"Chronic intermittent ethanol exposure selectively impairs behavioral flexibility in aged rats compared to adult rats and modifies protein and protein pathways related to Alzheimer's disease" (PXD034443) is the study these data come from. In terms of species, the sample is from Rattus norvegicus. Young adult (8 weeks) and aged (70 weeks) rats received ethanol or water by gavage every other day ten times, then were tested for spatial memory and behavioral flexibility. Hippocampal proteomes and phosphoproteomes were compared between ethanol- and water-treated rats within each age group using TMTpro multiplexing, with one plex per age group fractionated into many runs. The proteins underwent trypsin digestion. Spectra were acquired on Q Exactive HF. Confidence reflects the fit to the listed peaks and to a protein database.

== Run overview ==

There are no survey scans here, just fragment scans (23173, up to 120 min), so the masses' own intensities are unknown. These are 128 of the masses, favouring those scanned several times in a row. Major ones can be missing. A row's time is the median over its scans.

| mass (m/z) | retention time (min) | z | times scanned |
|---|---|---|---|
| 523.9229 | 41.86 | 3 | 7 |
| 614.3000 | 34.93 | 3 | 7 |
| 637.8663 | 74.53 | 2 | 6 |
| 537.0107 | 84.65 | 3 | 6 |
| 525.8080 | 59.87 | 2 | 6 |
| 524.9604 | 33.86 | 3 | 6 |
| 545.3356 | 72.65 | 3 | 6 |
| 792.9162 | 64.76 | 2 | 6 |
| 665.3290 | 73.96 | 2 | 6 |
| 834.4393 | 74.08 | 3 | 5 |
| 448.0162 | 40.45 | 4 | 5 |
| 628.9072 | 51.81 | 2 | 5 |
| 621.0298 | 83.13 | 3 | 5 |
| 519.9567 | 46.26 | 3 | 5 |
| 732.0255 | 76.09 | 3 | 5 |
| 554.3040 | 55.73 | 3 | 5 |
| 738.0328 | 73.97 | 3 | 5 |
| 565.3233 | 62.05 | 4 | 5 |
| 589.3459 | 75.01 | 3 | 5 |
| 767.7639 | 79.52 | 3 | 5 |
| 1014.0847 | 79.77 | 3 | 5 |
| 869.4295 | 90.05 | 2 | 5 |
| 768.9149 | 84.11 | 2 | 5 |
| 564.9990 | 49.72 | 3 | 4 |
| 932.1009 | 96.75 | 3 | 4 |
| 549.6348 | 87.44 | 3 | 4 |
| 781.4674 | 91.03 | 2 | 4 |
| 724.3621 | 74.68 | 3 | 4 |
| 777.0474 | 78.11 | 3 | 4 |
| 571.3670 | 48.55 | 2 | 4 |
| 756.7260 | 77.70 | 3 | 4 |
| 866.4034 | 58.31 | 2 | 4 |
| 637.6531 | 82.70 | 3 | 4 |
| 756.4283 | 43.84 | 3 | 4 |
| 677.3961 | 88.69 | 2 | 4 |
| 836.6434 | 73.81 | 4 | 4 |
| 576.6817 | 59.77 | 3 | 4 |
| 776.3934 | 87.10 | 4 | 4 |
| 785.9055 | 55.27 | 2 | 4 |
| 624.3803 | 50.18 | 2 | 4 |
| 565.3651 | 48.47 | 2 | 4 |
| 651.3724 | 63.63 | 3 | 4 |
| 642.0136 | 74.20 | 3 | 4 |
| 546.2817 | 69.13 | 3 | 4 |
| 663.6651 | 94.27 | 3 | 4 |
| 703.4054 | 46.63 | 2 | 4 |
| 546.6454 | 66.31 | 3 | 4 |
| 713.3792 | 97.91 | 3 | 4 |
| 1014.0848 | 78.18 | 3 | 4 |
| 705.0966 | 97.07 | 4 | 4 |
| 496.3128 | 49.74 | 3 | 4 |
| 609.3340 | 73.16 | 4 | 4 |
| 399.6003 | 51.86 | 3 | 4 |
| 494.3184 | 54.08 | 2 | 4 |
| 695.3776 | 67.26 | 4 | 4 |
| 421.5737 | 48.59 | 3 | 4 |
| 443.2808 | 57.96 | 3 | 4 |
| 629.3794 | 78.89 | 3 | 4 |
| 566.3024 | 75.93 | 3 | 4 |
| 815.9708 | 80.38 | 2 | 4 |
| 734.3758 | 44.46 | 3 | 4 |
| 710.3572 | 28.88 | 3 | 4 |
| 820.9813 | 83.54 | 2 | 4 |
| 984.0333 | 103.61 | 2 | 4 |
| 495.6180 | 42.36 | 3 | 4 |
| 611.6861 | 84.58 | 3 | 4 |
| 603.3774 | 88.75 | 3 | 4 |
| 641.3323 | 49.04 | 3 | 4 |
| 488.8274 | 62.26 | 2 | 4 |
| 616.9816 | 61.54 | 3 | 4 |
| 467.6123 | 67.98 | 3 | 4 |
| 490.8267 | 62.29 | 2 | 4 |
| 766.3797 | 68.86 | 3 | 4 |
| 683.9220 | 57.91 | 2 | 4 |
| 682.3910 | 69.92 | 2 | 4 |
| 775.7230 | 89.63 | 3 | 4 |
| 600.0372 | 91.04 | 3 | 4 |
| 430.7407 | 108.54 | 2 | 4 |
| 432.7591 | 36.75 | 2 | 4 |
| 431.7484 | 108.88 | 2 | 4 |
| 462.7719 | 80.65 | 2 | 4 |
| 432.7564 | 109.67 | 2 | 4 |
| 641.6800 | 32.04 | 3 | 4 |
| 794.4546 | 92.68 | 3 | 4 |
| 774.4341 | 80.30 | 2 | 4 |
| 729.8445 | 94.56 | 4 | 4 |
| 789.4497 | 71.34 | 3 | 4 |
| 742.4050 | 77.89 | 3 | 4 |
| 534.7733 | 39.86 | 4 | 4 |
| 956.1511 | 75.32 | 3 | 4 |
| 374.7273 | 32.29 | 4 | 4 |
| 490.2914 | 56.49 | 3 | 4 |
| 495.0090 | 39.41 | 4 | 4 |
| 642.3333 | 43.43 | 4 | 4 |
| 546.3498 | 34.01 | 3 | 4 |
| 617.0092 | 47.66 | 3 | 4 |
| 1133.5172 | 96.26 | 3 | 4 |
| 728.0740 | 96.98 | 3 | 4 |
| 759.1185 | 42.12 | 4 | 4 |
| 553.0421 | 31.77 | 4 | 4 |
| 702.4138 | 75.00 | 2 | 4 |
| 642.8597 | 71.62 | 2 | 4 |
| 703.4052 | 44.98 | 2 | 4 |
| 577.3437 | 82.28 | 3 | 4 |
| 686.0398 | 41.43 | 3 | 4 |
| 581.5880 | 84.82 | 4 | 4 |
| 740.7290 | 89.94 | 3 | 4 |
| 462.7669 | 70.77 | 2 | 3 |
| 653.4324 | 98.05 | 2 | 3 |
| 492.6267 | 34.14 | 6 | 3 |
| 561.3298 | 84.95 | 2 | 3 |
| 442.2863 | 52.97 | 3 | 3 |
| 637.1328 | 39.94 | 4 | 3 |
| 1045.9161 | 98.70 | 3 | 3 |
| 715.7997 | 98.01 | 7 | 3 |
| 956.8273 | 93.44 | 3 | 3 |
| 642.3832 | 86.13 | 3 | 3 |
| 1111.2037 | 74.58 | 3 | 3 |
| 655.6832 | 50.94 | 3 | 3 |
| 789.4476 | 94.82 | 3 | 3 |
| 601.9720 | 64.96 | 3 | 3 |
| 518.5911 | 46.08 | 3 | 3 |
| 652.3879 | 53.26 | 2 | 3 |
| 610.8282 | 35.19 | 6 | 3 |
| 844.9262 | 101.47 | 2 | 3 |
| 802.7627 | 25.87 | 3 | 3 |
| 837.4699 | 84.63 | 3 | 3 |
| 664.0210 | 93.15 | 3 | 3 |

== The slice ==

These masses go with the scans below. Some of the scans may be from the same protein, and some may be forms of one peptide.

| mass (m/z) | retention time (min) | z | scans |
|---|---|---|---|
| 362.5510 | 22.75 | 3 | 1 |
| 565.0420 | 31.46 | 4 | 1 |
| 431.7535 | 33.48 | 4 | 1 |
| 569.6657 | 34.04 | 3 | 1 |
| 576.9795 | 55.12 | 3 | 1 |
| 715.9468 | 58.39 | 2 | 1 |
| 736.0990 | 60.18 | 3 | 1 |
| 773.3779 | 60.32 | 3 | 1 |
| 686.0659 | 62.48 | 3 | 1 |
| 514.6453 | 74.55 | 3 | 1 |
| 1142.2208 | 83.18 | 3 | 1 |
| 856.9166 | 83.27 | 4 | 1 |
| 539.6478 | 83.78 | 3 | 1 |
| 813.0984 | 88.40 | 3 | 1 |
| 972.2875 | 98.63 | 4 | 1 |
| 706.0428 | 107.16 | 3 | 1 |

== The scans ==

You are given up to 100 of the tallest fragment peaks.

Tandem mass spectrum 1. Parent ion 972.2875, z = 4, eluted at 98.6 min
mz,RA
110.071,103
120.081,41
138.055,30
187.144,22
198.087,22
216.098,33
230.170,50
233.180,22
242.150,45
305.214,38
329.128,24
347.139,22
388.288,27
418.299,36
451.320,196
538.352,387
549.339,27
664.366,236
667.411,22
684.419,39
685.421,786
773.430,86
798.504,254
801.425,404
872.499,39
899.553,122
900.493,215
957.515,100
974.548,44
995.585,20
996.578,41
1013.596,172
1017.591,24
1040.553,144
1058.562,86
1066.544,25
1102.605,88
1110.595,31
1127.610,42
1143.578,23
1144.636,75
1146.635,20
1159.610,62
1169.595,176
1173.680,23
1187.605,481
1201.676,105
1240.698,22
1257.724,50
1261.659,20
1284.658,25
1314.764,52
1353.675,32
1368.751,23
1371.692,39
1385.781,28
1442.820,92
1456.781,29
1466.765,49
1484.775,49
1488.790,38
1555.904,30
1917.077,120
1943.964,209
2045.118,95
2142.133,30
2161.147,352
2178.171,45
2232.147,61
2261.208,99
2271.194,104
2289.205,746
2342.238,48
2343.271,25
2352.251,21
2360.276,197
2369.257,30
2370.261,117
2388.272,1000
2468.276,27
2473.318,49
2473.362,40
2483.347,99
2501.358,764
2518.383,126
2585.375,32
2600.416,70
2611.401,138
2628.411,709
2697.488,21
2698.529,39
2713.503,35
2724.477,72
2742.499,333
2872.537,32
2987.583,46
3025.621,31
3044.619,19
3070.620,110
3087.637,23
Fragment ions: 451.320 is y1 +K(+304.21); 538.352 is y2 +S; 685.421 is y3 +F; 798.504 is y4 +I; 899.553 is y5 +T; 1013.596 is y6 +N; 1144.636 is y7 +M; 1257.724 is y8 +L; 1385.781 is y9 +Q; 1201.676 is y15^2; 418.299 is b1 +(+304.21)-L; 549.339 is b2 +M; 664.366 is b3 +D; 801.425 is b4 +H; 900.493 is b5 +V; 957.515 is b6 +G; 1058.562 is b7 +T; 1187.605 is b8 +E; 1284.658 is b9 +P; 1371.692 is b10 +S; 1484.775 is b11 +I; 1917.077 is b12 +K(+304.21); 2161.147 is b14 +ED; 2289.205 is b15 +Q; 2388.272 is b16 +V; 2501.358 is b17 +I; 2742.499 is b19 +QL; 2987.583 is b21 +MN; 667.411 is y3-18; 995.585 is y6-18; 1127.610 is y7-17; 1240.698 is y8-17; 1368.751 is y9-17; 1040.553 is b7-18; 1169.595 is b8-18; 1353.675 is b10-18; 1466.765 is b11-18; 2271.194 is b15-18; 2370.261 is b16-18; 2483.347 is b17-18; 2611.401 is b18-18; 2724.477 is b19-18; 3070.620 is b22-18; 773.430 is a4; 872.499 is a5; 1159.610 is a8; 1456.781 is a11; 2261.208 is a15; 2360.276 is a16; 2473.362 is a17; 198.087 is int(NT-18); 216.098 is int(NT); 242.150 is int(IQ); 329.128 is int(MNT-18); 347.139 is int(MNT); 974.548 is int(PSIK(+304.21)ED); 110.071 is H immonium; 120.081 is F immonium; 305.214 is cleaved tag
First choice: (+304.21)-LMDHVGTEPSIK(+304.21)EDQVIQLMNTIFSK(+304.21)
Estimated confidence: almost certain, 99%
From: Dolichyl-diphosphooligosaccharide--protein glycosyltransferase subunit 2 (Rpn2, P25235)

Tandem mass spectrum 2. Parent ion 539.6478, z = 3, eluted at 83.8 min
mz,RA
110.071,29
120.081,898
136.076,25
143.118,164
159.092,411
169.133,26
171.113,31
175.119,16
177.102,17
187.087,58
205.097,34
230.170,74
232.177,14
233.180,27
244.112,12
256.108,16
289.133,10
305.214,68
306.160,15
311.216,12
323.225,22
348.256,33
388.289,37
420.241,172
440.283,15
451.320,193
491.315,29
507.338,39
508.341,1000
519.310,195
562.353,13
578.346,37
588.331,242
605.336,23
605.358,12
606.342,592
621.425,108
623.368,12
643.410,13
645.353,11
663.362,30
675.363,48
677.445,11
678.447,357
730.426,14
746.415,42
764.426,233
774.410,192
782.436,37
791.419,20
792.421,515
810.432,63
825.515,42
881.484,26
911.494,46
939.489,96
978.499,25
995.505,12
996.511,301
Fragment ions: 451.320 is y1 +K(+304.21); 508.341 is y2 +G; 621.425 is y3 +I; 311.216 is y3^2; 678.447 is y4 +G; 825.515 is y5 +F; 420.241 is b1 +(+304.21)-D; 519.310 is b2 +V; 606.342 is b3 +S; 792.421 is b4 +W; 939.489 is b5 +F; 996.511 is b6 +G; 588.331 is b3-18; 774.410 is b4-18; 978.499 is b6-18; 491.315 is a2; 578.346 is a3; 764.426 is a4; 911.494 is a5; 143.118 is int(GI-28); 171.113 is int(GI); 177.102 is int(FG-28); 205.097 is int(FG); 120.081 is F immonium; 159.092 is W immonium; 305.214 is cleaved tag
First choice: (+304.21)-DVSWFGIGK(+304.21)
Estimated confidence: almost certain, 99%
From: Tyrosine-protein kinase receptor (Ntrk2, A0A0G2K5X6)

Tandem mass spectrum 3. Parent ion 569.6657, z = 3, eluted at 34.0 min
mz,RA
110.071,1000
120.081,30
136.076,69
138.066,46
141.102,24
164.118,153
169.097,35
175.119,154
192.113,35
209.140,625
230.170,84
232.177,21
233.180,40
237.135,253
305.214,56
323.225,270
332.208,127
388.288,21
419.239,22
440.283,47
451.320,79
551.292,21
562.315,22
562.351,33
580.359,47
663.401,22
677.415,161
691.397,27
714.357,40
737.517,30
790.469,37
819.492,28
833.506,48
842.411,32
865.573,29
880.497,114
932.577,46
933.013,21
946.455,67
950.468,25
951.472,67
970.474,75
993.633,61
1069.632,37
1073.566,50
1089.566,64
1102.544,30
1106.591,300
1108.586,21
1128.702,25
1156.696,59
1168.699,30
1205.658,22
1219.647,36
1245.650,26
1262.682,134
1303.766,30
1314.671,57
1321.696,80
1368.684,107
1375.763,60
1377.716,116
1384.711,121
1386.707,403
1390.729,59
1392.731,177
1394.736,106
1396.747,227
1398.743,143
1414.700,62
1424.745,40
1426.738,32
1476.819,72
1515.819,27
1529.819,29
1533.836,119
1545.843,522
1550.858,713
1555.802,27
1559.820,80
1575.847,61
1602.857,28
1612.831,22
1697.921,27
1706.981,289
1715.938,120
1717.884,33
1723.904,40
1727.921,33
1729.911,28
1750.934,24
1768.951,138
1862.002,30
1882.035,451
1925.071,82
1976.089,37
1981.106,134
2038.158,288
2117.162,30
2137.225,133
Fragment ions: 175.119 is y1 +R; 551.292 is y4 +FTQ; 714.357 is y5 +Y; 842.411 is y6 +Q; 970.474 is y7 +Q; 737.517 is b1 +(+304.21)-K(+304.21); 865.573 is b2 +Q; 993.633 is b3 +Q; 1156.696 is b4 +Y; 1303.766 is b5 +F; 1128.702 is a4; 1706.981 is precursor; 120.081 is F immonium; 136.076 is Y immonium; 305.214 is cleaved tag
First choice: (+304.21)-K(+304.21)QQYFTQR
Estimated confidence: highly likely, 90%
From: Ubiquitin-protein ligase E3C (Ube3c, D3ZHB7)

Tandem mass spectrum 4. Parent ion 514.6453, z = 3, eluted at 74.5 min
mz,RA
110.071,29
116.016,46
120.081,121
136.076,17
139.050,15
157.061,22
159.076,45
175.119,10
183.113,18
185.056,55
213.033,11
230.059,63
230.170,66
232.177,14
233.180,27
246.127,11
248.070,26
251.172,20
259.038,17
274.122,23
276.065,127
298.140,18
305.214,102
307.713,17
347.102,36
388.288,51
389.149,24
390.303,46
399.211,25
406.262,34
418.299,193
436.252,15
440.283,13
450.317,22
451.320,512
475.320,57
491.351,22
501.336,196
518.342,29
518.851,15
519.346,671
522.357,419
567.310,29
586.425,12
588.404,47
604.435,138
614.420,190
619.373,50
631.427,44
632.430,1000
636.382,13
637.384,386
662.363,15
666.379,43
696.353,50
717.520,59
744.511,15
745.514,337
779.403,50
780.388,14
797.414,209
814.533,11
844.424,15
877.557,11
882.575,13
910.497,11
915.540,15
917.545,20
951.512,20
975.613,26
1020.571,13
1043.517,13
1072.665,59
Fragment ions: 451.320 is y1 +K(+304.21); 522.357 is y2 +A; 637.384 is y3 +D; 797.414 is y4 +C(+57.02); 399.211 is y4^2; 910.497 is y5 +L; 418.299 is b1 +(+304.21)-L; 519.346 is b2 +T; 632.430 is b3 +L; 745.514 is b4 +L; 1020.571 is b6 +C(+57.02)D; 619.373 is y3-18; 779.403 is y4-18; 780.388 is y4-17; 501.336 is b2-18; 614.420 is b3-18; 390.303 is a1; 491.351 is a2; 604.435 is a3; 717.520 is a4; 246.127 is int(LC(+57.02)-28); 248.070 is int(C(+57.02)D-28); 274.122 is int(LC(+57.02)); 276.065 is int(C(+57.02)D); 347.102 is int(C(+57.02)DA); 389.149 is int(LC(+57.02)D); 305.214 is cleaved tag
First choice: (+304.21)-LTLLC(+57.02)DAK(+304.21)
Estimated confidence: almost certain, 99%
From: Elongator complex protein 6 (Elp6, B2RYG8)

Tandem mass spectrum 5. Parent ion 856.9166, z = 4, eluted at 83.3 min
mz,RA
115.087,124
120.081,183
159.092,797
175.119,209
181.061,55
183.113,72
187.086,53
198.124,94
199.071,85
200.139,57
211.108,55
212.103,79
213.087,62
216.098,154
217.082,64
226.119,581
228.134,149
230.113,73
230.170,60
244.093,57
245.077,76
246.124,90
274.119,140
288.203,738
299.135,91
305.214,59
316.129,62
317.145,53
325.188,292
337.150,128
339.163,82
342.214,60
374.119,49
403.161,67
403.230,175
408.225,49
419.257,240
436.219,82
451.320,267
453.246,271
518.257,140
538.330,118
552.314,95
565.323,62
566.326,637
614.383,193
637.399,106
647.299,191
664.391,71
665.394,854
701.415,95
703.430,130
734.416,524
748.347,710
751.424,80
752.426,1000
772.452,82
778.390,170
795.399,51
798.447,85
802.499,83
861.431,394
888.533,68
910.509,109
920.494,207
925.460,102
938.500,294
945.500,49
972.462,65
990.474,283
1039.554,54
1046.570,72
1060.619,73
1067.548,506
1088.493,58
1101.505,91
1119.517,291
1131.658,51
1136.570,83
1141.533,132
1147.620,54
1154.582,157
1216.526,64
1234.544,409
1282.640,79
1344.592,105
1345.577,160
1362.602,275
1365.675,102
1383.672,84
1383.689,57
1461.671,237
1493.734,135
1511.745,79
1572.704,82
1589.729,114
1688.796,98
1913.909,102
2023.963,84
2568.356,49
Fragment ions: 175.119 is y1 +R; 288.203 is y2 +L; 403.230 is y3 +D; 518.257 is y4 +D; 647.299 is y5 +E; 748.347 is y6 +T; 861.431 is y7 +I; 990.474 is y8 +E; 1119.517 is y9 +E; 1234.544 is y10 +D; 1362.602 is y11 +Q; 1461.671 is y12 +V; 1589.729 is y13 +Q; 1688.796 is y14 +V; 1913.909 is y16 +PQ; 419.257 is b1 +(+304.21)-N; 566.326 is b2 +F; 665.394 is b3 +V; 752.426 is b4 +S; 938.500 is b5 +W; 1067.548 is b6 +E; 1154.582 is b7 +S; 1282.640 is b8 +Q; 1383.689 is b9 +T; 1511.745 is b10 +Q; 972.462 is y8-18; 1101.505 is y9-18; 1216.526 is y10-18; 1344.592 is y11-18; 1345.577 is y11-17; 1572.704 is y13-17; 2023.963 is y17-18; 734.416 is b4-18; 920.494 is b5-18; 1136.570 is b7-18; 1365.675 is b9-18; 1493.734 is b10-18; 538.330 is a2; 637.399 is a3; 910.509 is a5; 1039.554 is a6; 198.124 is int(QP-28); 199.071 is int(ES-18); 200.139 is int(QV-28); 212.103 is int(QT-18); 216.098 is int(SQ); 217.082 is int(ES); 226.119 is int(QP); 228.134 is int(QV); 230.113 is int(QT); 244.093 is int(QD); 245.077 is int(DE); 246.124 is int(SW-28); 274.119 is int(SW); 299.135 is int(SQT-18); 316.129 is int(WE); 317.145 is int(SQT); 325.188 is int(PQV); 374.119 is int(DEE); 403.161 is int(SWE); 453.246 is int(QPQV); 552.314 is int(PQVQV); 120.081 is F immonium; 159.092 is W immonium; 305.214 is cleaved tag
First choice: (+304.21)-NFVSWESQTQPQVQVQDEEITEDDLR
Estimated confidence: almost certain, 99%
From: Syntaxin-7 (Stx7, O70257)
Probably mixed in: (+304.21)-AVLDVDETGTEATAATGVATVIR, 3+, precursor 855.46. Ions: 703.430 is b4; 802.499 is b5; 1046.570 is b7; 1147.620 is b8

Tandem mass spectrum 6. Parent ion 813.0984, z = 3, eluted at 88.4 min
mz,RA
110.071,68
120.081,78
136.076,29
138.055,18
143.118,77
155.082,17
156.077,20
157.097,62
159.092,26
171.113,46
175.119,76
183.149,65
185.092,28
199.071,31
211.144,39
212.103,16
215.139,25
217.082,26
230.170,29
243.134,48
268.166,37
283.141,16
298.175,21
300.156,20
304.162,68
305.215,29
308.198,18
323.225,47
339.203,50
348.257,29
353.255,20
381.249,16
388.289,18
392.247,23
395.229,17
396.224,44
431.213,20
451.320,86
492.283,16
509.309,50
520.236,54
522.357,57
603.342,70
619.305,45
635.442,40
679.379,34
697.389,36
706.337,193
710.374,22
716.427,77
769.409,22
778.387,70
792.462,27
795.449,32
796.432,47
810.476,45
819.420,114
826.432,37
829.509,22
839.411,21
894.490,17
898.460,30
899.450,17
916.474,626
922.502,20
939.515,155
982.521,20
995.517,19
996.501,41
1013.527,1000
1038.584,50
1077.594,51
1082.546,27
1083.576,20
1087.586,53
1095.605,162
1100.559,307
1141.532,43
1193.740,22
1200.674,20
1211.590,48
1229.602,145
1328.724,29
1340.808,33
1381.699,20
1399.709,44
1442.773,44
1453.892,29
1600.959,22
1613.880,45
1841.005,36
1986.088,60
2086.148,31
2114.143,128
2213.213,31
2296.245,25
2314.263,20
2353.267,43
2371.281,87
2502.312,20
Fragment ions: 175.119 is y1 +R; 304.162 is y2 +E; 520.236 is y4 +SE; 619.305 is y5 +V; 706.337 is y6 +S; 819.420 is y7 +L; 916.474 is y8 +P; 1013.527 is y9 +P; 1100.559 is y10 +S; 1229.602 is y11 +E; 1399.709 is y13 +GL; 171.113 is b2 +IG; 268.166 is b3 +P; 381.249 is b4 +L; 509.309 is b5 +Q; 697.389 is b7 +ST; 810.476 is b8 +L; 939.515 is b9 +E; 1038.584 is b10 +V; 1095.605 is b11 +G; 898.460 is y8-18; 899.450 is y8-17; 995.517 is y9-18; 996.501 is y9-17; 1082.546 is y10-18; 1211.590 is y11-18; 1381.699 is y13-18; 492.283 is b5-17; 679.379 is b7-18; 792.462 is b8-18; 1077.594 is b11-18; 143.118 is a2; 353.255 is a4; 155.082 is int(GP); 157.097 is int(VG); 183.149 is int(PL-28); 185.092 is int(SP); 199.071 is int(ES-18); 211.144 is int(PL); 215.139 is int(TL); 217.082 is int(ES); 243.134 is int(LE); 298.175 is int(PLS); 300.156 is int(GLE); 308.198 is int(PPL); 339.203 is int(PLQ); 395.229 is int(SPPL); 396.224 is int(GPLQ); 431.213 is int(STLE)
First choice: IGPLQSTLEVGLESPPLSVSEER
Estimated confidence: almost certain, 99%
From: Ubiquitin-protein ligase E3C (Ube3c, D3ZHB7)

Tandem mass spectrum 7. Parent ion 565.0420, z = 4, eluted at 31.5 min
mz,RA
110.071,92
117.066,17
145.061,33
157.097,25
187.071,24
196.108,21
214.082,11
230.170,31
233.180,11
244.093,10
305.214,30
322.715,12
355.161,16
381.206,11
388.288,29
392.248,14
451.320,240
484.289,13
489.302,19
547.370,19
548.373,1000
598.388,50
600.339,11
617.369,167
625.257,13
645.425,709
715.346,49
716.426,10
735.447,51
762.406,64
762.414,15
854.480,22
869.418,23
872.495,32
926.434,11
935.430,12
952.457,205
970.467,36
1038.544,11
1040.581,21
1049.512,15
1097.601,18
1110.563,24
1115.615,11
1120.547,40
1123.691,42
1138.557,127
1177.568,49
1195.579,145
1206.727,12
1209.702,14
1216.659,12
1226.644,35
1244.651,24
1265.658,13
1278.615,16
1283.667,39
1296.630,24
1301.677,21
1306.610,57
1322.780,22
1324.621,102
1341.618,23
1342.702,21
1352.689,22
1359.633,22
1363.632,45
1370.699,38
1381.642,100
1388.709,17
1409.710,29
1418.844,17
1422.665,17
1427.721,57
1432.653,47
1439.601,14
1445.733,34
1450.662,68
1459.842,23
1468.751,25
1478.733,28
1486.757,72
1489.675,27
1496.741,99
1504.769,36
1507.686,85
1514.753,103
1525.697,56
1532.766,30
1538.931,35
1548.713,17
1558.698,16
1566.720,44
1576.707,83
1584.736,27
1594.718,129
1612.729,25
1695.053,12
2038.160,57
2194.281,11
Fragment ions: 451.320 is y1 +K(+304.21); 548.373 is y2 +P; 645.425 is y3 +P; 392.248 is b1 +(+304.21)-S; 715.346 is b3 +RS(+79.97); 869.418 is b5 +PG; 970.467 is b6 +T; 1138.557 is b8 +PA; 1195.579 is b9 +G; 1324.621 is b10 +E; 1381.642 is b11 +G; 1525.697 is b13 +SG; 1612.729 is b14 +S; 617.369 is b3-98; 872.495 is b6-98; 952.457 is b6-18; 1049.512 is b7-18; 1040.581 is b8-98; 1120.547 is b8-18; 1097.601 is b9-98; 1177.568 is b9-18; 1226.644 is b10-98; 1306.610 is b10-18; 1283.667 is b11-98; 1363.632 is b11-18; 1370.699 is b12-98; 1450.662 is b12-18; 1427.721 is b13-98; 1507.686 is b13-18; 1514.753 is b14-98; 1594.718 is b14-18; 1110.563 is a8; 1296.630 is a10; 1584.736 is a14; 117.066 is int(GS-28); 145.061 is int(GS); 187.071 is int(GE); 244.093 is int(GEG); 355.161 is int(PAGE); 305.214 is cleaved tag
First choice: (+304.21)-SRS(+79.97)PGTPAGEGSGSPPK(+304.21)
Estimated confidence: highly likely, 95%
From: Alpha-adducin (Add1, Q63028)

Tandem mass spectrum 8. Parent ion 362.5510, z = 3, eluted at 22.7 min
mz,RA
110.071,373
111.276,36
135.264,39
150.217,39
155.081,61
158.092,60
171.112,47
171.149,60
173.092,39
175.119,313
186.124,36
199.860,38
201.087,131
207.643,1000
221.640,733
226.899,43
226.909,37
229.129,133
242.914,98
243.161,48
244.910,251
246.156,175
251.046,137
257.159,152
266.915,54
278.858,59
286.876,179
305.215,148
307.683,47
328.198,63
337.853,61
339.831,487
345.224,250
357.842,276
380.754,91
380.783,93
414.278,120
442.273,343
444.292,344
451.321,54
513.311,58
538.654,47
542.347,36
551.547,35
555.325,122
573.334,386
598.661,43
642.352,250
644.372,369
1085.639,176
Fragment ions: 175.119 is y1 +R; 246.156 is y2 +A; 345.224 is y3 +V; 444.292 is y4 +V; 573.334 is y5 +E; 644.372 is y6 +A; 442.273 is b1 +(+304.21)-H; 221.640 is b1^2; 513.311 is b2 +A; 257.159 is b2^2; 642.352 is b3 +E; 158.092 is y1-17; 229.129 is y2-17; 328.198 is y3-17; 555.325 is y5-18; 414.278 is a1; 1085.639 is precursor; 171.112 is int(VA); 173.092 is int(AE-28); 201.087 is int(AE); 110.071 is H immonium; 305.215 is cleaved tag
First choice: (+304.21)-HAEVVAR
Estimated confidence: almost certain, 99%
From: Na(+)/H(+) exchange regulatory cofactor NHE-RF2 (Nherf2, Q920G2)

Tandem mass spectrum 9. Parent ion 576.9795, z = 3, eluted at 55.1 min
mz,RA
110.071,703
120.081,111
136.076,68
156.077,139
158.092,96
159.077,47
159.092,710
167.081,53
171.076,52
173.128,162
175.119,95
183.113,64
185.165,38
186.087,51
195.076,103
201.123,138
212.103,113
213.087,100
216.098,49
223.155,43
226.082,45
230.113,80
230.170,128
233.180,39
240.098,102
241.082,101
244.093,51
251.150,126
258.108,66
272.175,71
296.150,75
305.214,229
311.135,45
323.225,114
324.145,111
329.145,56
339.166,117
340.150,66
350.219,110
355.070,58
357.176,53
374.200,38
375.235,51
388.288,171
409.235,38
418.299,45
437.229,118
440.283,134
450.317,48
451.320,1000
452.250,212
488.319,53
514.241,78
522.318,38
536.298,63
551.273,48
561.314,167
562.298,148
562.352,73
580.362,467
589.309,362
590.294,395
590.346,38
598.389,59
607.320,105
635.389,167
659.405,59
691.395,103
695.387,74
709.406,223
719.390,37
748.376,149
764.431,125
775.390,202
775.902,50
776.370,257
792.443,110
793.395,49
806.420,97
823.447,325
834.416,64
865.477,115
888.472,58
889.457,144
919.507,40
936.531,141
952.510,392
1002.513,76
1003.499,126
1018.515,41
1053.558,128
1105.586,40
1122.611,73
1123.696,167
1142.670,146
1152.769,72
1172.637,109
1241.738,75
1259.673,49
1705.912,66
Fragment ions: 451.320 is y1 +K(+304.21); 580.362 is y2 +E; 709.406 is y3 +E; 823.447 is y4 +N; 936.531 is y5 +L; 1122.611 is y6 +W; 1259.673 is y7 +H; 258.108 is b2 +QE; 357.176 is b3 +V; 607.320 is b5 +LH; 793.395 is b6 +W; 562.352 is y2-18; 691.395 is y3-18; 806.420 is y4-17; 919.507 is y5-17; 1105.586 is y6-17; 240.098 is b2-18; 241.082 is b2-17; 339.166 is b3-18; 340.150 is b3-17; 452.250 is b4-18; 589.309 is b5-18; 590.294 is b5-17; 775.390 is b6-18; 776.370 is b6-17; 888.472 is b7-18; 889.457 is b7-17; 1002.513 is b8-18; 1003.499 is b8-17; 230.113 is a2; 216.098 is int(NE-28); 223.155 is int(LH-28); 226.082 is int(NE-18); 244.093 is int(NE); 251.150 is int(LH); 296.150 is int(HW-28); 324.145 is int(HW); 350.219 is int(VLH); 437.229 is int(LHW); 536.298 is int(VLHW); 551.273 is int(HWLN); 110.071 is H immonium; 159.092 is W immonium; 305.214 is cleaved tag
First choice: QEVLHWLNEEK(+304.21)
Estimated confidence: almost certain, 99%
From: Protein phosphatase 6, regulatory subunit 2 (Ppp6r2, A0A0G2JV49)

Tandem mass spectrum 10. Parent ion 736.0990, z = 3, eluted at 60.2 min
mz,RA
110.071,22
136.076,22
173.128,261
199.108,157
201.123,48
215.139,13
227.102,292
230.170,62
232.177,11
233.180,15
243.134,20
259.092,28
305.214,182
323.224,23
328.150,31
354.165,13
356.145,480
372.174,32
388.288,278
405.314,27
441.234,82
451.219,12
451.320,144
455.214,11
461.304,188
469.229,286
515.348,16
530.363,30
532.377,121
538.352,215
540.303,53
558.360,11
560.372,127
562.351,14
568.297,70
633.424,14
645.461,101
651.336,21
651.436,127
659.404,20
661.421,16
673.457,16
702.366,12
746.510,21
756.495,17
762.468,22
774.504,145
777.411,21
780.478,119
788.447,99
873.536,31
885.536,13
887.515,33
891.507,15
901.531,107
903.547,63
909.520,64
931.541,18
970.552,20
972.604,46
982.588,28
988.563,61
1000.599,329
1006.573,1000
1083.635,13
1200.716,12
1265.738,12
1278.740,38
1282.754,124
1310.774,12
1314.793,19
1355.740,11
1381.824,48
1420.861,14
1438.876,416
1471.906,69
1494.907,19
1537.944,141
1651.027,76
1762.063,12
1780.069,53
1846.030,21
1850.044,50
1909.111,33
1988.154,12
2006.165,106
Fragment ions: 451.320 is y1 +K(+304.21); 538.352 is y2 +S; 651.436 is y3 +L; 780.478 is y4 +E; 909.520 is y5 +E; 1006.573 is y6 +P; 1438.876 is y7 +K(+304.21); 1537.944 is y8 +V; 1651.027 is y9 +L; 1780.069 is y10 +E; 1909.111 is y11 +E; 2006.165 is y12 +P; 201.123 is b2 +TV; 1200.716 is b8; 633.424 is y3-18; 762.468 is y4-18; 891.507 is y5-18; 988.563 is y6-18; 1420.861 is y7-18; 1762.063 is y10-18; 1988.154 is y12-18; 651.336 is b6-18; 173.128 is a2; 199.108 is int(PE-28); 215.139 is int(EL-28); 227.102 is int(PE); 243.134 is int(EL); 259.092 is int(EE); 354.165 is int(EEL-18); 356.145 is int(PEE); 372.174 is int(EEL); 455.214 is int(VPEE); 469.229 is int(PEEL); 530.363 is int(K(+304.21)P); 532.377 is int(VK(+304.21)); 568.297 is int(PEELV); 645.461 is int(LVK(+304.21)); 659.404 is int(K(+304.21)PE); 774.504 is int(ELVK(+304.21)); 788.447 is int(K(+304.21)PEE); 1000.599 is int(PEELVK(+304.21)); 305.214 is cleaved tag
First choice: TVPEELVK(+304.21)PEELSK(+304.21)
Estimated confidence: almost certain, 99%
From: Pre-mRNA-processing factor 19 (Prpf19, Q9JMJ4)

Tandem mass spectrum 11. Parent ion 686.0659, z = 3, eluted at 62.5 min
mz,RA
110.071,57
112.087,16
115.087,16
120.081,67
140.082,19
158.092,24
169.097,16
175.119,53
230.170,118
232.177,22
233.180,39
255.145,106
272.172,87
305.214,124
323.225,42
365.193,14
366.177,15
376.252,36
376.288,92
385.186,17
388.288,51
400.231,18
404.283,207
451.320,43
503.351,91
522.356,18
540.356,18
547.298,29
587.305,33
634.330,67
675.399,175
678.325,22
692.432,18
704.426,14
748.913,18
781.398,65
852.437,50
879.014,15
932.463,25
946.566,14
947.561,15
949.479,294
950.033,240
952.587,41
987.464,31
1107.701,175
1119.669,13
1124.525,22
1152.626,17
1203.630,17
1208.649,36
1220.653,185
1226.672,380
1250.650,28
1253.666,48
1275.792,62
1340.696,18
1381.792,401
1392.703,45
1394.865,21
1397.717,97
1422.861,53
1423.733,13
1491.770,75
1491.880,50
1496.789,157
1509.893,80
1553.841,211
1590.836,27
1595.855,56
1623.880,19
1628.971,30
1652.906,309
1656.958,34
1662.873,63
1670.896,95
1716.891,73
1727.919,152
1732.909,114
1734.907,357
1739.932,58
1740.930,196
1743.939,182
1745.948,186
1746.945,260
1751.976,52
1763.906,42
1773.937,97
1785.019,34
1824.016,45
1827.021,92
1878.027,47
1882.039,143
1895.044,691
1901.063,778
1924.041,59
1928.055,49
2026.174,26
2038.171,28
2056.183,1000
Fragment ions: 175.119 is y1 +R; 272.172 is y2 +P; 400.231 is y3 +Q; 547.298 is y4 +F; 634.330 is y5 +S; 781.398 is y6 +F; 852.437 is y7 +A; 1381.792 is y9 +K(+304.21)P; 748.913 is y10^2 +D; 1553.841 is y11 +G; 1652.906 is y12 +V; 404.283 is b1 +(+304.21)-V; 503.351 is b2 +V; 675.399 is b4 +GD; 1107.701 is b5 +K(+304.21); 1275.792 is b7 +PA; 1422.861 is b8 +F; 1509.893 is b9 +S; 1656.958 is b10 +F; 1785.019 is b11 +Q; 158.092 is y1-17; 255.145 is y2-17; 932.463 is y8-17; 1491.880 is b9-18; 376.288 is a1; 1394.865 is a8; 1628.971 is a10; 2056.183 is precursor; 678.325 is int(PAFSFQ); 704.426 is int(VGDK(+304.21)); 112.087 is R-17 immonium; 120.081 is F immonium; 305.214 is cleaved tag
First choice: (+304.21)-VVGDK(+304.21)PAFSFQPR
Estimated confidence: almost certain, 99%
From: Serine--tRNA ligase, mitochondrial (Sars2, D3ZM09)

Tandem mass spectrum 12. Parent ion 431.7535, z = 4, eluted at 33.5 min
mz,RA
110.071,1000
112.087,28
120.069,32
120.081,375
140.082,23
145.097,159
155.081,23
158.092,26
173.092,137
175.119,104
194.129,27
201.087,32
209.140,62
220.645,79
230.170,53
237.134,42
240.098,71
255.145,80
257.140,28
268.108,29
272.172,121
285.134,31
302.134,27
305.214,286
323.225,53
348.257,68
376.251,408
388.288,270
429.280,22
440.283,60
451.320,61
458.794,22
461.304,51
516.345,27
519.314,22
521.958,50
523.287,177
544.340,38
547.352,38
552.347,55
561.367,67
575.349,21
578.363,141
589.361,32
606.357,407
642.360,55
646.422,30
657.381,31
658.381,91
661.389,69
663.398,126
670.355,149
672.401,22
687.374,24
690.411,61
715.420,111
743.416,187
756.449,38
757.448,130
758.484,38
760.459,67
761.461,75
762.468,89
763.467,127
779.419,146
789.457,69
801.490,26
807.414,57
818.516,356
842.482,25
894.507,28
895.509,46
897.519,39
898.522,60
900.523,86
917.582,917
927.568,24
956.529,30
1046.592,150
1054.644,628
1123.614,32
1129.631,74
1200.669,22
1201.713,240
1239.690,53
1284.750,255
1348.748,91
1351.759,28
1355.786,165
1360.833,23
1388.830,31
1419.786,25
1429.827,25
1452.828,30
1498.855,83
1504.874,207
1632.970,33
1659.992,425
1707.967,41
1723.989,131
Fragment ions: 175.119 is y1 +R; 272.172 is y2 +P; 818.516 is y4 +NK(+304.21); 917.582 is y5 +V; 1054.644 is y6 +H; 1201.713 is y7 +F; 1348.748 is y8 +M(+15.99); 376.251 is b1 +(+304.21)-A; 523.287 is b2 +M(+15.99); 670.355 is b3 +F; 807.414 is b4 +H; 1452.828 is b7 +VNK(+304.21); 158.092 is y1-17; 255.145 is y2-17; 801.490 is y4-17; 519.314 is y6-17^2; 1284.750 is y8-64; 606.357 is b3-64; 743.416 is b4-64; 842.482 is b5-64; 956.529 is b6-64; 1388.830 is b7-64; 348.257 is a1; 642.360 is a3; 779.419 is a4; 1723.989 is precursor; 209.140 is int(HV-28); 237.134 is int(HV); 257.140 is int(FH-28); 285.134 is int(FH); 547.352 is int(NK(+304.21)); 646.422 is int(VNK(+304.21)); 110.071 is H immonium; 112.087 is R-17 immonium; 120.081 is F immonium; 305.214 is cleaved tag
First choice: (+304.21)-AM(+15.99)FHVNK(+304.21)PR
Estimated confidence: almost certain, 99%
From: Fetuin-B (Fetub, Q9QX79)

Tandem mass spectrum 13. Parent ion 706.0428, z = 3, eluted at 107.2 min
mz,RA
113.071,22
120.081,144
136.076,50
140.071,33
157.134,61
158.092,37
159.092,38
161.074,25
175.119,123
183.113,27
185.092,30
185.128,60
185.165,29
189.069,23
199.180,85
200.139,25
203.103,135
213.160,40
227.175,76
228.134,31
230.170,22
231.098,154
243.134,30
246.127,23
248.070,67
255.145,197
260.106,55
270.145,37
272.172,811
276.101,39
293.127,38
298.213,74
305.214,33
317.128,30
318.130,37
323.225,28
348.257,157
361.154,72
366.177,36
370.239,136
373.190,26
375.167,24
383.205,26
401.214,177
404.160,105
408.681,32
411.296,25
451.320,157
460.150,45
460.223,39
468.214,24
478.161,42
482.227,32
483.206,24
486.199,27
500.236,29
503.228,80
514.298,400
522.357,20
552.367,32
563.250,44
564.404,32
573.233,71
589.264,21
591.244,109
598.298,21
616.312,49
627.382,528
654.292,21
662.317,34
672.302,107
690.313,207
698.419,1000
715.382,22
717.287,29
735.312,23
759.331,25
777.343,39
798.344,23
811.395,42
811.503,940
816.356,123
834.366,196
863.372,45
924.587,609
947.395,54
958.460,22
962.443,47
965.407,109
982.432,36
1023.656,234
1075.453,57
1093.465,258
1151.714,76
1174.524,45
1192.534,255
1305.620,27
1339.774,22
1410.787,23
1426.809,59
Fragment ions: 175.119 is y1 +R; 272.172 is y2 +P; 401.214 is y3 +E; 514.298 is y4 +L; 627.382 is y5 +L; 698.419 is y6 +A; 811.503 is y7 +L; 924.587 is y8 +L; 1023.656 is y9 +V; 1151.714 is y10 +Q; 1339.774 is y12 +GM; 1426.809 is y13 +S; 231.098 is b2 +TE; 318.130 is b3 +S; 478.161 is b4 +C(+57.02); 591.244 is b5 +L; 690.313 is b6 +V; 777.343 is b7 +S; 834.366 is b8 +G; 965.407 is b9 +M; 1093.465 is b10 +Q; 1192.534 is b11 +V; 1305.620 is b12 +L; 158.092 is y1-17; 255.145 is y2-17; 383.205 is y3-18; 460.150 is b4-18; 573.233 is b5-18; 672.302 is b6-18; 759.331 is b7-18; 816.356 is b8-18; 947.395 is b9-18; 1075.453 is b10-18; 1174.524 is b11-18; 203.103 is a2; 563.250 is a5; 662.317 is a6; 157.134 is int(LA-28); 161.074 is int(GM-28); 185.128 is int(LA); 185.165 is int(LV-28); 189.069 is int(GM); 199.180 is int(LL-28); 200.139 is int(QV-28); 213.160 is int(LV); 227.175 is int(LL); 228.134 is int(QV); 243.134 is int(LE); 248.070 is int(SC(+57.02)); 260.106 is int(MQ); 276.101 is int(SGM); 298.213 is int(LLA); 317.128 is int(GMQ); 361.154 is int(SC(+57.02)L); 373.190 is int(C(+57.02)LV); 375.167 is int(VSGM); 404.160 is int(SGMQ); 411.296 is int(LLAL); 460.223 is int(SC(+57.02)LV)
First choice: TESC(+57.02)LVSGMQVLLALLEPR
Estimated confidence: almost certain, 99%
From: Protein phosphatase 6, regulatory subunit 2 (Ppp6r2, A0A0G2JV49)

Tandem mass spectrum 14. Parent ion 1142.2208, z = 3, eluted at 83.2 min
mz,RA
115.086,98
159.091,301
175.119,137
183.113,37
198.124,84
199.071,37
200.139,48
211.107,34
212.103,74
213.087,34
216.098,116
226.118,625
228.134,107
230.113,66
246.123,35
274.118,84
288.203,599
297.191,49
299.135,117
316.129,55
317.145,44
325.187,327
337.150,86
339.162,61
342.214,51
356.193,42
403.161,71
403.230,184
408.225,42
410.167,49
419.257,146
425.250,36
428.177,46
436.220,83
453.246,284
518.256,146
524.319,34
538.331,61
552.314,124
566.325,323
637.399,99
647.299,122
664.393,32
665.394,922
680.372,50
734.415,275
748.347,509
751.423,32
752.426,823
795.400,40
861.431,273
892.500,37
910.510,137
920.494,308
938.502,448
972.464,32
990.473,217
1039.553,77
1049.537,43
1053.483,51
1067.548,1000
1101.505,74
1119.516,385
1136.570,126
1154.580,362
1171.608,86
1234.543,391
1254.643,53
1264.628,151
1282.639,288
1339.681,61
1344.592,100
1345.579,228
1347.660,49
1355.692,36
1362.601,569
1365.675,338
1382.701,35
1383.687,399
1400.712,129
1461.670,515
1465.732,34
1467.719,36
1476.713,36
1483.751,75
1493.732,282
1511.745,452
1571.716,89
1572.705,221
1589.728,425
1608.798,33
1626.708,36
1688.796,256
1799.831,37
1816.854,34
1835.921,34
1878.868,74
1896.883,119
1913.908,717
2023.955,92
The same neutral mass as scan 5, in a different charge state and at about the same time. Recurring here: scan 5's y8, y9, y10, y11, y12, y13, y14 and y16.
Fragment ions: 175.119 is y1 +R; 288.203 is y2 +L; 403.230 is y3 +D; 518.256 is y4 +D; 647.299 is y5 +E; 748.347 is y6 +T; 861.431 is y7 +I; 990.473 is y8 +E; 1119.516 is y9 +E; 1234.543 is y10 +D; 1362.601 is y11 +Q; 1461.670 is y12 +V; 1589.728 is y13 +Q; 1688.796 is y14 +V; 1816.854 is y15 +Q; 1913.908 is y16 +P; 419.257 is b1 +(+304.21)-N; 566.325 is b2 +F; 665.394 is b3 +V; 752.426 is b4 +S; 938.502 is b5 +W; 1067.548 is b6 +E; 1154.580 is b7 +S; 1282.639 is b8 +Q; 1383.687 is b9 +T; 1511.745 is b10 +Q; 1608.798 is b11 +P; 1835.921 is b13 +QV; 972.464 is y8-18; 1101.505 is y9-18; 1344.592 is y11-18; 1345.579 is y11-17; 1571.716 is y13-18; 1572.705 is y13-17; 1799.831 is y15-17; 1896.883 is y16-17; 2023.955 is y17-18; 734.415 is b4-18; 920.494 is b5-18; 1049.537 is b6-18; 1136.570 is b7-18; 1264.628 is b8-18; 1365.675 is b9-18; 1493.732 is b10-18; 538.331 is a2; 637.399 is a3; 910.510 is a5; 1039.553 is a6; 1254.643 is a8; 1355.692 is a9; 1483.751 is a10; 198.124 is int(QP-28); 200.139 is int(QV-28); 212.103 is int(QT-18); 216.098 is int(SQ); 226.118 is int(QP); 228.134 is int(QV); 230.113 is int(QT); 246.123 is int(SW-28); 274.118 is int(SW); 299.135 is int(SQT-18); 316.129 is int(WE); 317.145 is int(SQT); 325.187 is int(PQV); 356.193 is int(QVQ); 403.161 is int(SWE); 453.246 is int(QPQV); 552.314 is int(PQVQV); 680.372 is int(PQVQVQ); 159.091 is W immonium
First choice: (+304.21)-NFVSWESQTQPQVQVQDEEITEDDLR
Estimated confidence: almost certain, 99%
From: Syntaxin-7 (Stx7, O70257)

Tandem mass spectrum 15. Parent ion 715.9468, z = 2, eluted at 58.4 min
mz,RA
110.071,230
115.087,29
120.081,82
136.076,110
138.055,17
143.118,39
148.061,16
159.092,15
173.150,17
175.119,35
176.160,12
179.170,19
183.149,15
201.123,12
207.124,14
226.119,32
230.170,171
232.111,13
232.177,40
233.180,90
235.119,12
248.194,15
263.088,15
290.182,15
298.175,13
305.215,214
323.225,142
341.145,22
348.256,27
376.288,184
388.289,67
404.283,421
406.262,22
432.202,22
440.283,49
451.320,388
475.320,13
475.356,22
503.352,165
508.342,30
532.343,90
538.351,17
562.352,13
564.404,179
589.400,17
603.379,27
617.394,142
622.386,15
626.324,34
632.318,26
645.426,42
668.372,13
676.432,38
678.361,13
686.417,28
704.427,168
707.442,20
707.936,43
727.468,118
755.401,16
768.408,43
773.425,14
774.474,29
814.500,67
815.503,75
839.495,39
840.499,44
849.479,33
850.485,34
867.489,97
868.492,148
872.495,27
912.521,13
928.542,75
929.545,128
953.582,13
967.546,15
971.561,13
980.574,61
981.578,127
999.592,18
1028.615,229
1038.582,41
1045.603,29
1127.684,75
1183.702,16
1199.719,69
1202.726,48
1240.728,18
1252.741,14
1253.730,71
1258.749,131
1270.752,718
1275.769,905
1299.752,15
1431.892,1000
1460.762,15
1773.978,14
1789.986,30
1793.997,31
Fragment ions: 451.320 is y1 +K(+304.21); 564.404 is y2 +L; 727.468 is y3 +Y; 814.500 is y4 +S; 928.542 is y5 +N; 404.283 is b1 +(+304.21)-V; 503.352 is b2 +V; 617.394 is b3 +N; 704.427 is b4 +S; 867.489 is b5 +Y; 980.574 is b6 +L; 686.417 is b4-18; 849.479 is b5-18; 376.288 is a1; 475.356 is a2; 589.400 is a3; 676.432 is a4; 839.495 is a5; 136.076 is Y immonium; 305.215 is cleaved tag; 850.485 is b5-18+i
First choice: (+304.21)-VVNSYLK(+304.21)
Estimated confidence: almost certain, 99%
From: ATP-binding cassette sub-family A member 2 (Abca2, Q9ESR9)

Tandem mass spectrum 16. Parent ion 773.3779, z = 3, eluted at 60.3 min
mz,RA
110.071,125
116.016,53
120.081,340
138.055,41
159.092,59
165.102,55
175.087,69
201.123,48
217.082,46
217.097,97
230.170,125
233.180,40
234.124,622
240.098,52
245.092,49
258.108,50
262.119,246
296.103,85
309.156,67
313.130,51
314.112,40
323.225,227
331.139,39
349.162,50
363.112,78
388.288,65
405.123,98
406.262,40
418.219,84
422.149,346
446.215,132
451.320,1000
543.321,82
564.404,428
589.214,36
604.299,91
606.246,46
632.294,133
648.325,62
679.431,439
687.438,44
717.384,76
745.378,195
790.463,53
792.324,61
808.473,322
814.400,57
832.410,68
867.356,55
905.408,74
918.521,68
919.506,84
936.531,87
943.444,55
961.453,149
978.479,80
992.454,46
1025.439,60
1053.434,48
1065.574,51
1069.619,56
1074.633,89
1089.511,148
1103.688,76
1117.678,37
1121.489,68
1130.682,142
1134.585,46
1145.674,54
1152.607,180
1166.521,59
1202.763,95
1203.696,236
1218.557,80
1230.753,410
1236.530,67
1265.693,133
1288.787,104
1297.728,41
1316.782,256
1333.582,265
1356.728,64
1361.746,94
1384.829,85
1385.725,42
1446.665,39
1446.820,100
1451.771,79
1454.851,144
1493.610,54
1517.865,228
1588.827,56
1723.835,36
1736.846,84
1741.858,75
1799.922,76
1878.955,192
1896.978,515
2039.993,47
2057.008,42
Fragment ions: 451.320 is y1 +K(+304.21); 564.404 is y2 +I; 679.431 is y3 +D; 808.473 is y4 +E; 936.531 is y5 +Q; 1065.574 is y6 +E; 1152.607 is y7 +S; 1265.693 is y8 +L; 1451.771 is y9 +W; 1588.827 is y10 +H; 1799.922 is y12 +PN; 1896.978 is y13 +P; 2057.008 is y14 +C(+57.02); 262.119 is b2 +NF; 422.149 is b3 +C(+57.02); 867.356 is b7; 1053.434 is b8 +W; 1166.521 is b9 +L; 790.463 is y4-18; 918.521 is y5-18; 919.506 is y5-17; 717.384 is y9-18^2; 1878.955 is y13-18; 2039.993 is y14-17; 245.092 is b2-17; 405.123 is b3-17; 1236.530 is b10-17; 234.124 is a2; 1025.439 is a8; 201.123 is int(LS); 217.082 is int(SE); 240.098 is int(EQ-18); 258.108 is int(EQ); 309.156 is int(PPN); 349.162 is int(PNH); 446.215 is int(PPNH); 632.294 is int(PPNHW); 648.325 is int(PNHWL); 745.378 is int(PPNHWL); 110.071 is H immonium; 120.081 is F immonium; 159.092 is W immonium
First choice: NFC(+57.02)PPNHWLSEQEDIK(+304.21)
Estimated confidence: almost certain, 99%
From: Ubiquitin-protein ligase E3C (Ube3c, D3ZHB7)

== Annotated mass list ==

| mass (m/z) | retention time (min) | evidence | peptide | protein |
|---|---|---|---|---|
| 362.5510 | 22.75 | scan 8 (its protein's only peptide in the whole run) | (+304.21)-HAEVVAR | Nherf2 (rests on one peptide) |
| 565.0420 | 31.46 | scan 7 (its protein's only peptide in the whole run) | (+304.21)-SRS(+79.97)PGTPAGEGSGSPPK(+304.21) | Add1 (rests on one peptide) |
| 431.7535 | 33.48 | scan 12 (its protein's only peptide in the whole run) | (+304.21)-AM(+15.99)FHVNK(+304.21)PR | Fetub (rests on one peptide) |
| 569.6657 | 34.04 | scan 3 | (+304.21)-K(+304.21)QQYFTQR | Ube3c |
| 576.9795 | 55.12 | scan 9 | QEVLHWLNEEK(+304.21) | Ppp6r2 |
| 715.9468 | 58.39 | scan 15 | (+304.21)-VVNSYLK(+304.21) | Abca2 |
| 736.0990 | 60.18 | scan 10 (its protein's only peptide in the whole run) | TVPEELVK(+304.21)PEELSK(+304.21) | Prpf19 (rests on one peptide) |
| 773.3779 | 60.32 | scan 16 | NFC(+57.02)PPNHWLSEQEDIK(+304.21) | Ube3c |
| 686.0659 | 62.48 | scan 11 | (+304.21)-VVGDK(+304.21)PAFSFQPR | Sars2 |
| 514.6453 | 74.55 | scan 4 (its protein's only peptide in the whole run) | (+304.21)-LTLLC(+57.02)DAK(+304.21) | Elp6 (rests on one peptide) |
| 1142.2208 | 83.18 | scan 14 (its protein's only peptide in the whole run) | (+304.21)-NFVSWESQTQPQVQVQDEEITEDDLR | Stx7 (rests on one peptide) |
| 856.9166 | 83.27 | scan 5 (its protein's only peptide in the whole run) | (+304.21)-NFVSWESQTQPQVQVQDEEITEDDLR | Stx7 (rests on one peptide) |
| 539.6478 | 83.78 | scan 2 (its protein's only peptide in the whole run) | (+304.21)-DVSWFGIGK(+304.21) | Ntrk2 (rests on one peptide) |
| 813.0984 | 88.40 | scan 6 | IGPLQSTLEVGLESPPLSVSEER | Ube3c |
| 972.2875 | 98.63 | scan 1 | (+304.21)-LMDHVGTEPSIK(+304.21)EDQVIQLMNTIFSK(+304.21) | Rpn2 |
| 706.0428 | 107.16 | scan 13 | TESC(+57.02)LVSGMQVLLALLEPR | Ppp6r2 |

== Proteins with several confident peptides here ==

- Scans 3, 6 and 16: 3 peptides of Ubiquitin-protein ligase E3C (Ube3c, D3ZHB7). These scans cover residues 63-70, 620-635 and 659-681 of its 1083 residues.
- Scans 9 and 13: 2 peptides of Protein phosphatase 6, regulatory subunit 2 (Ppp6r2, A0A0G2JV49). These scans cover residues 180-190 and 261-279 of its 949 residues.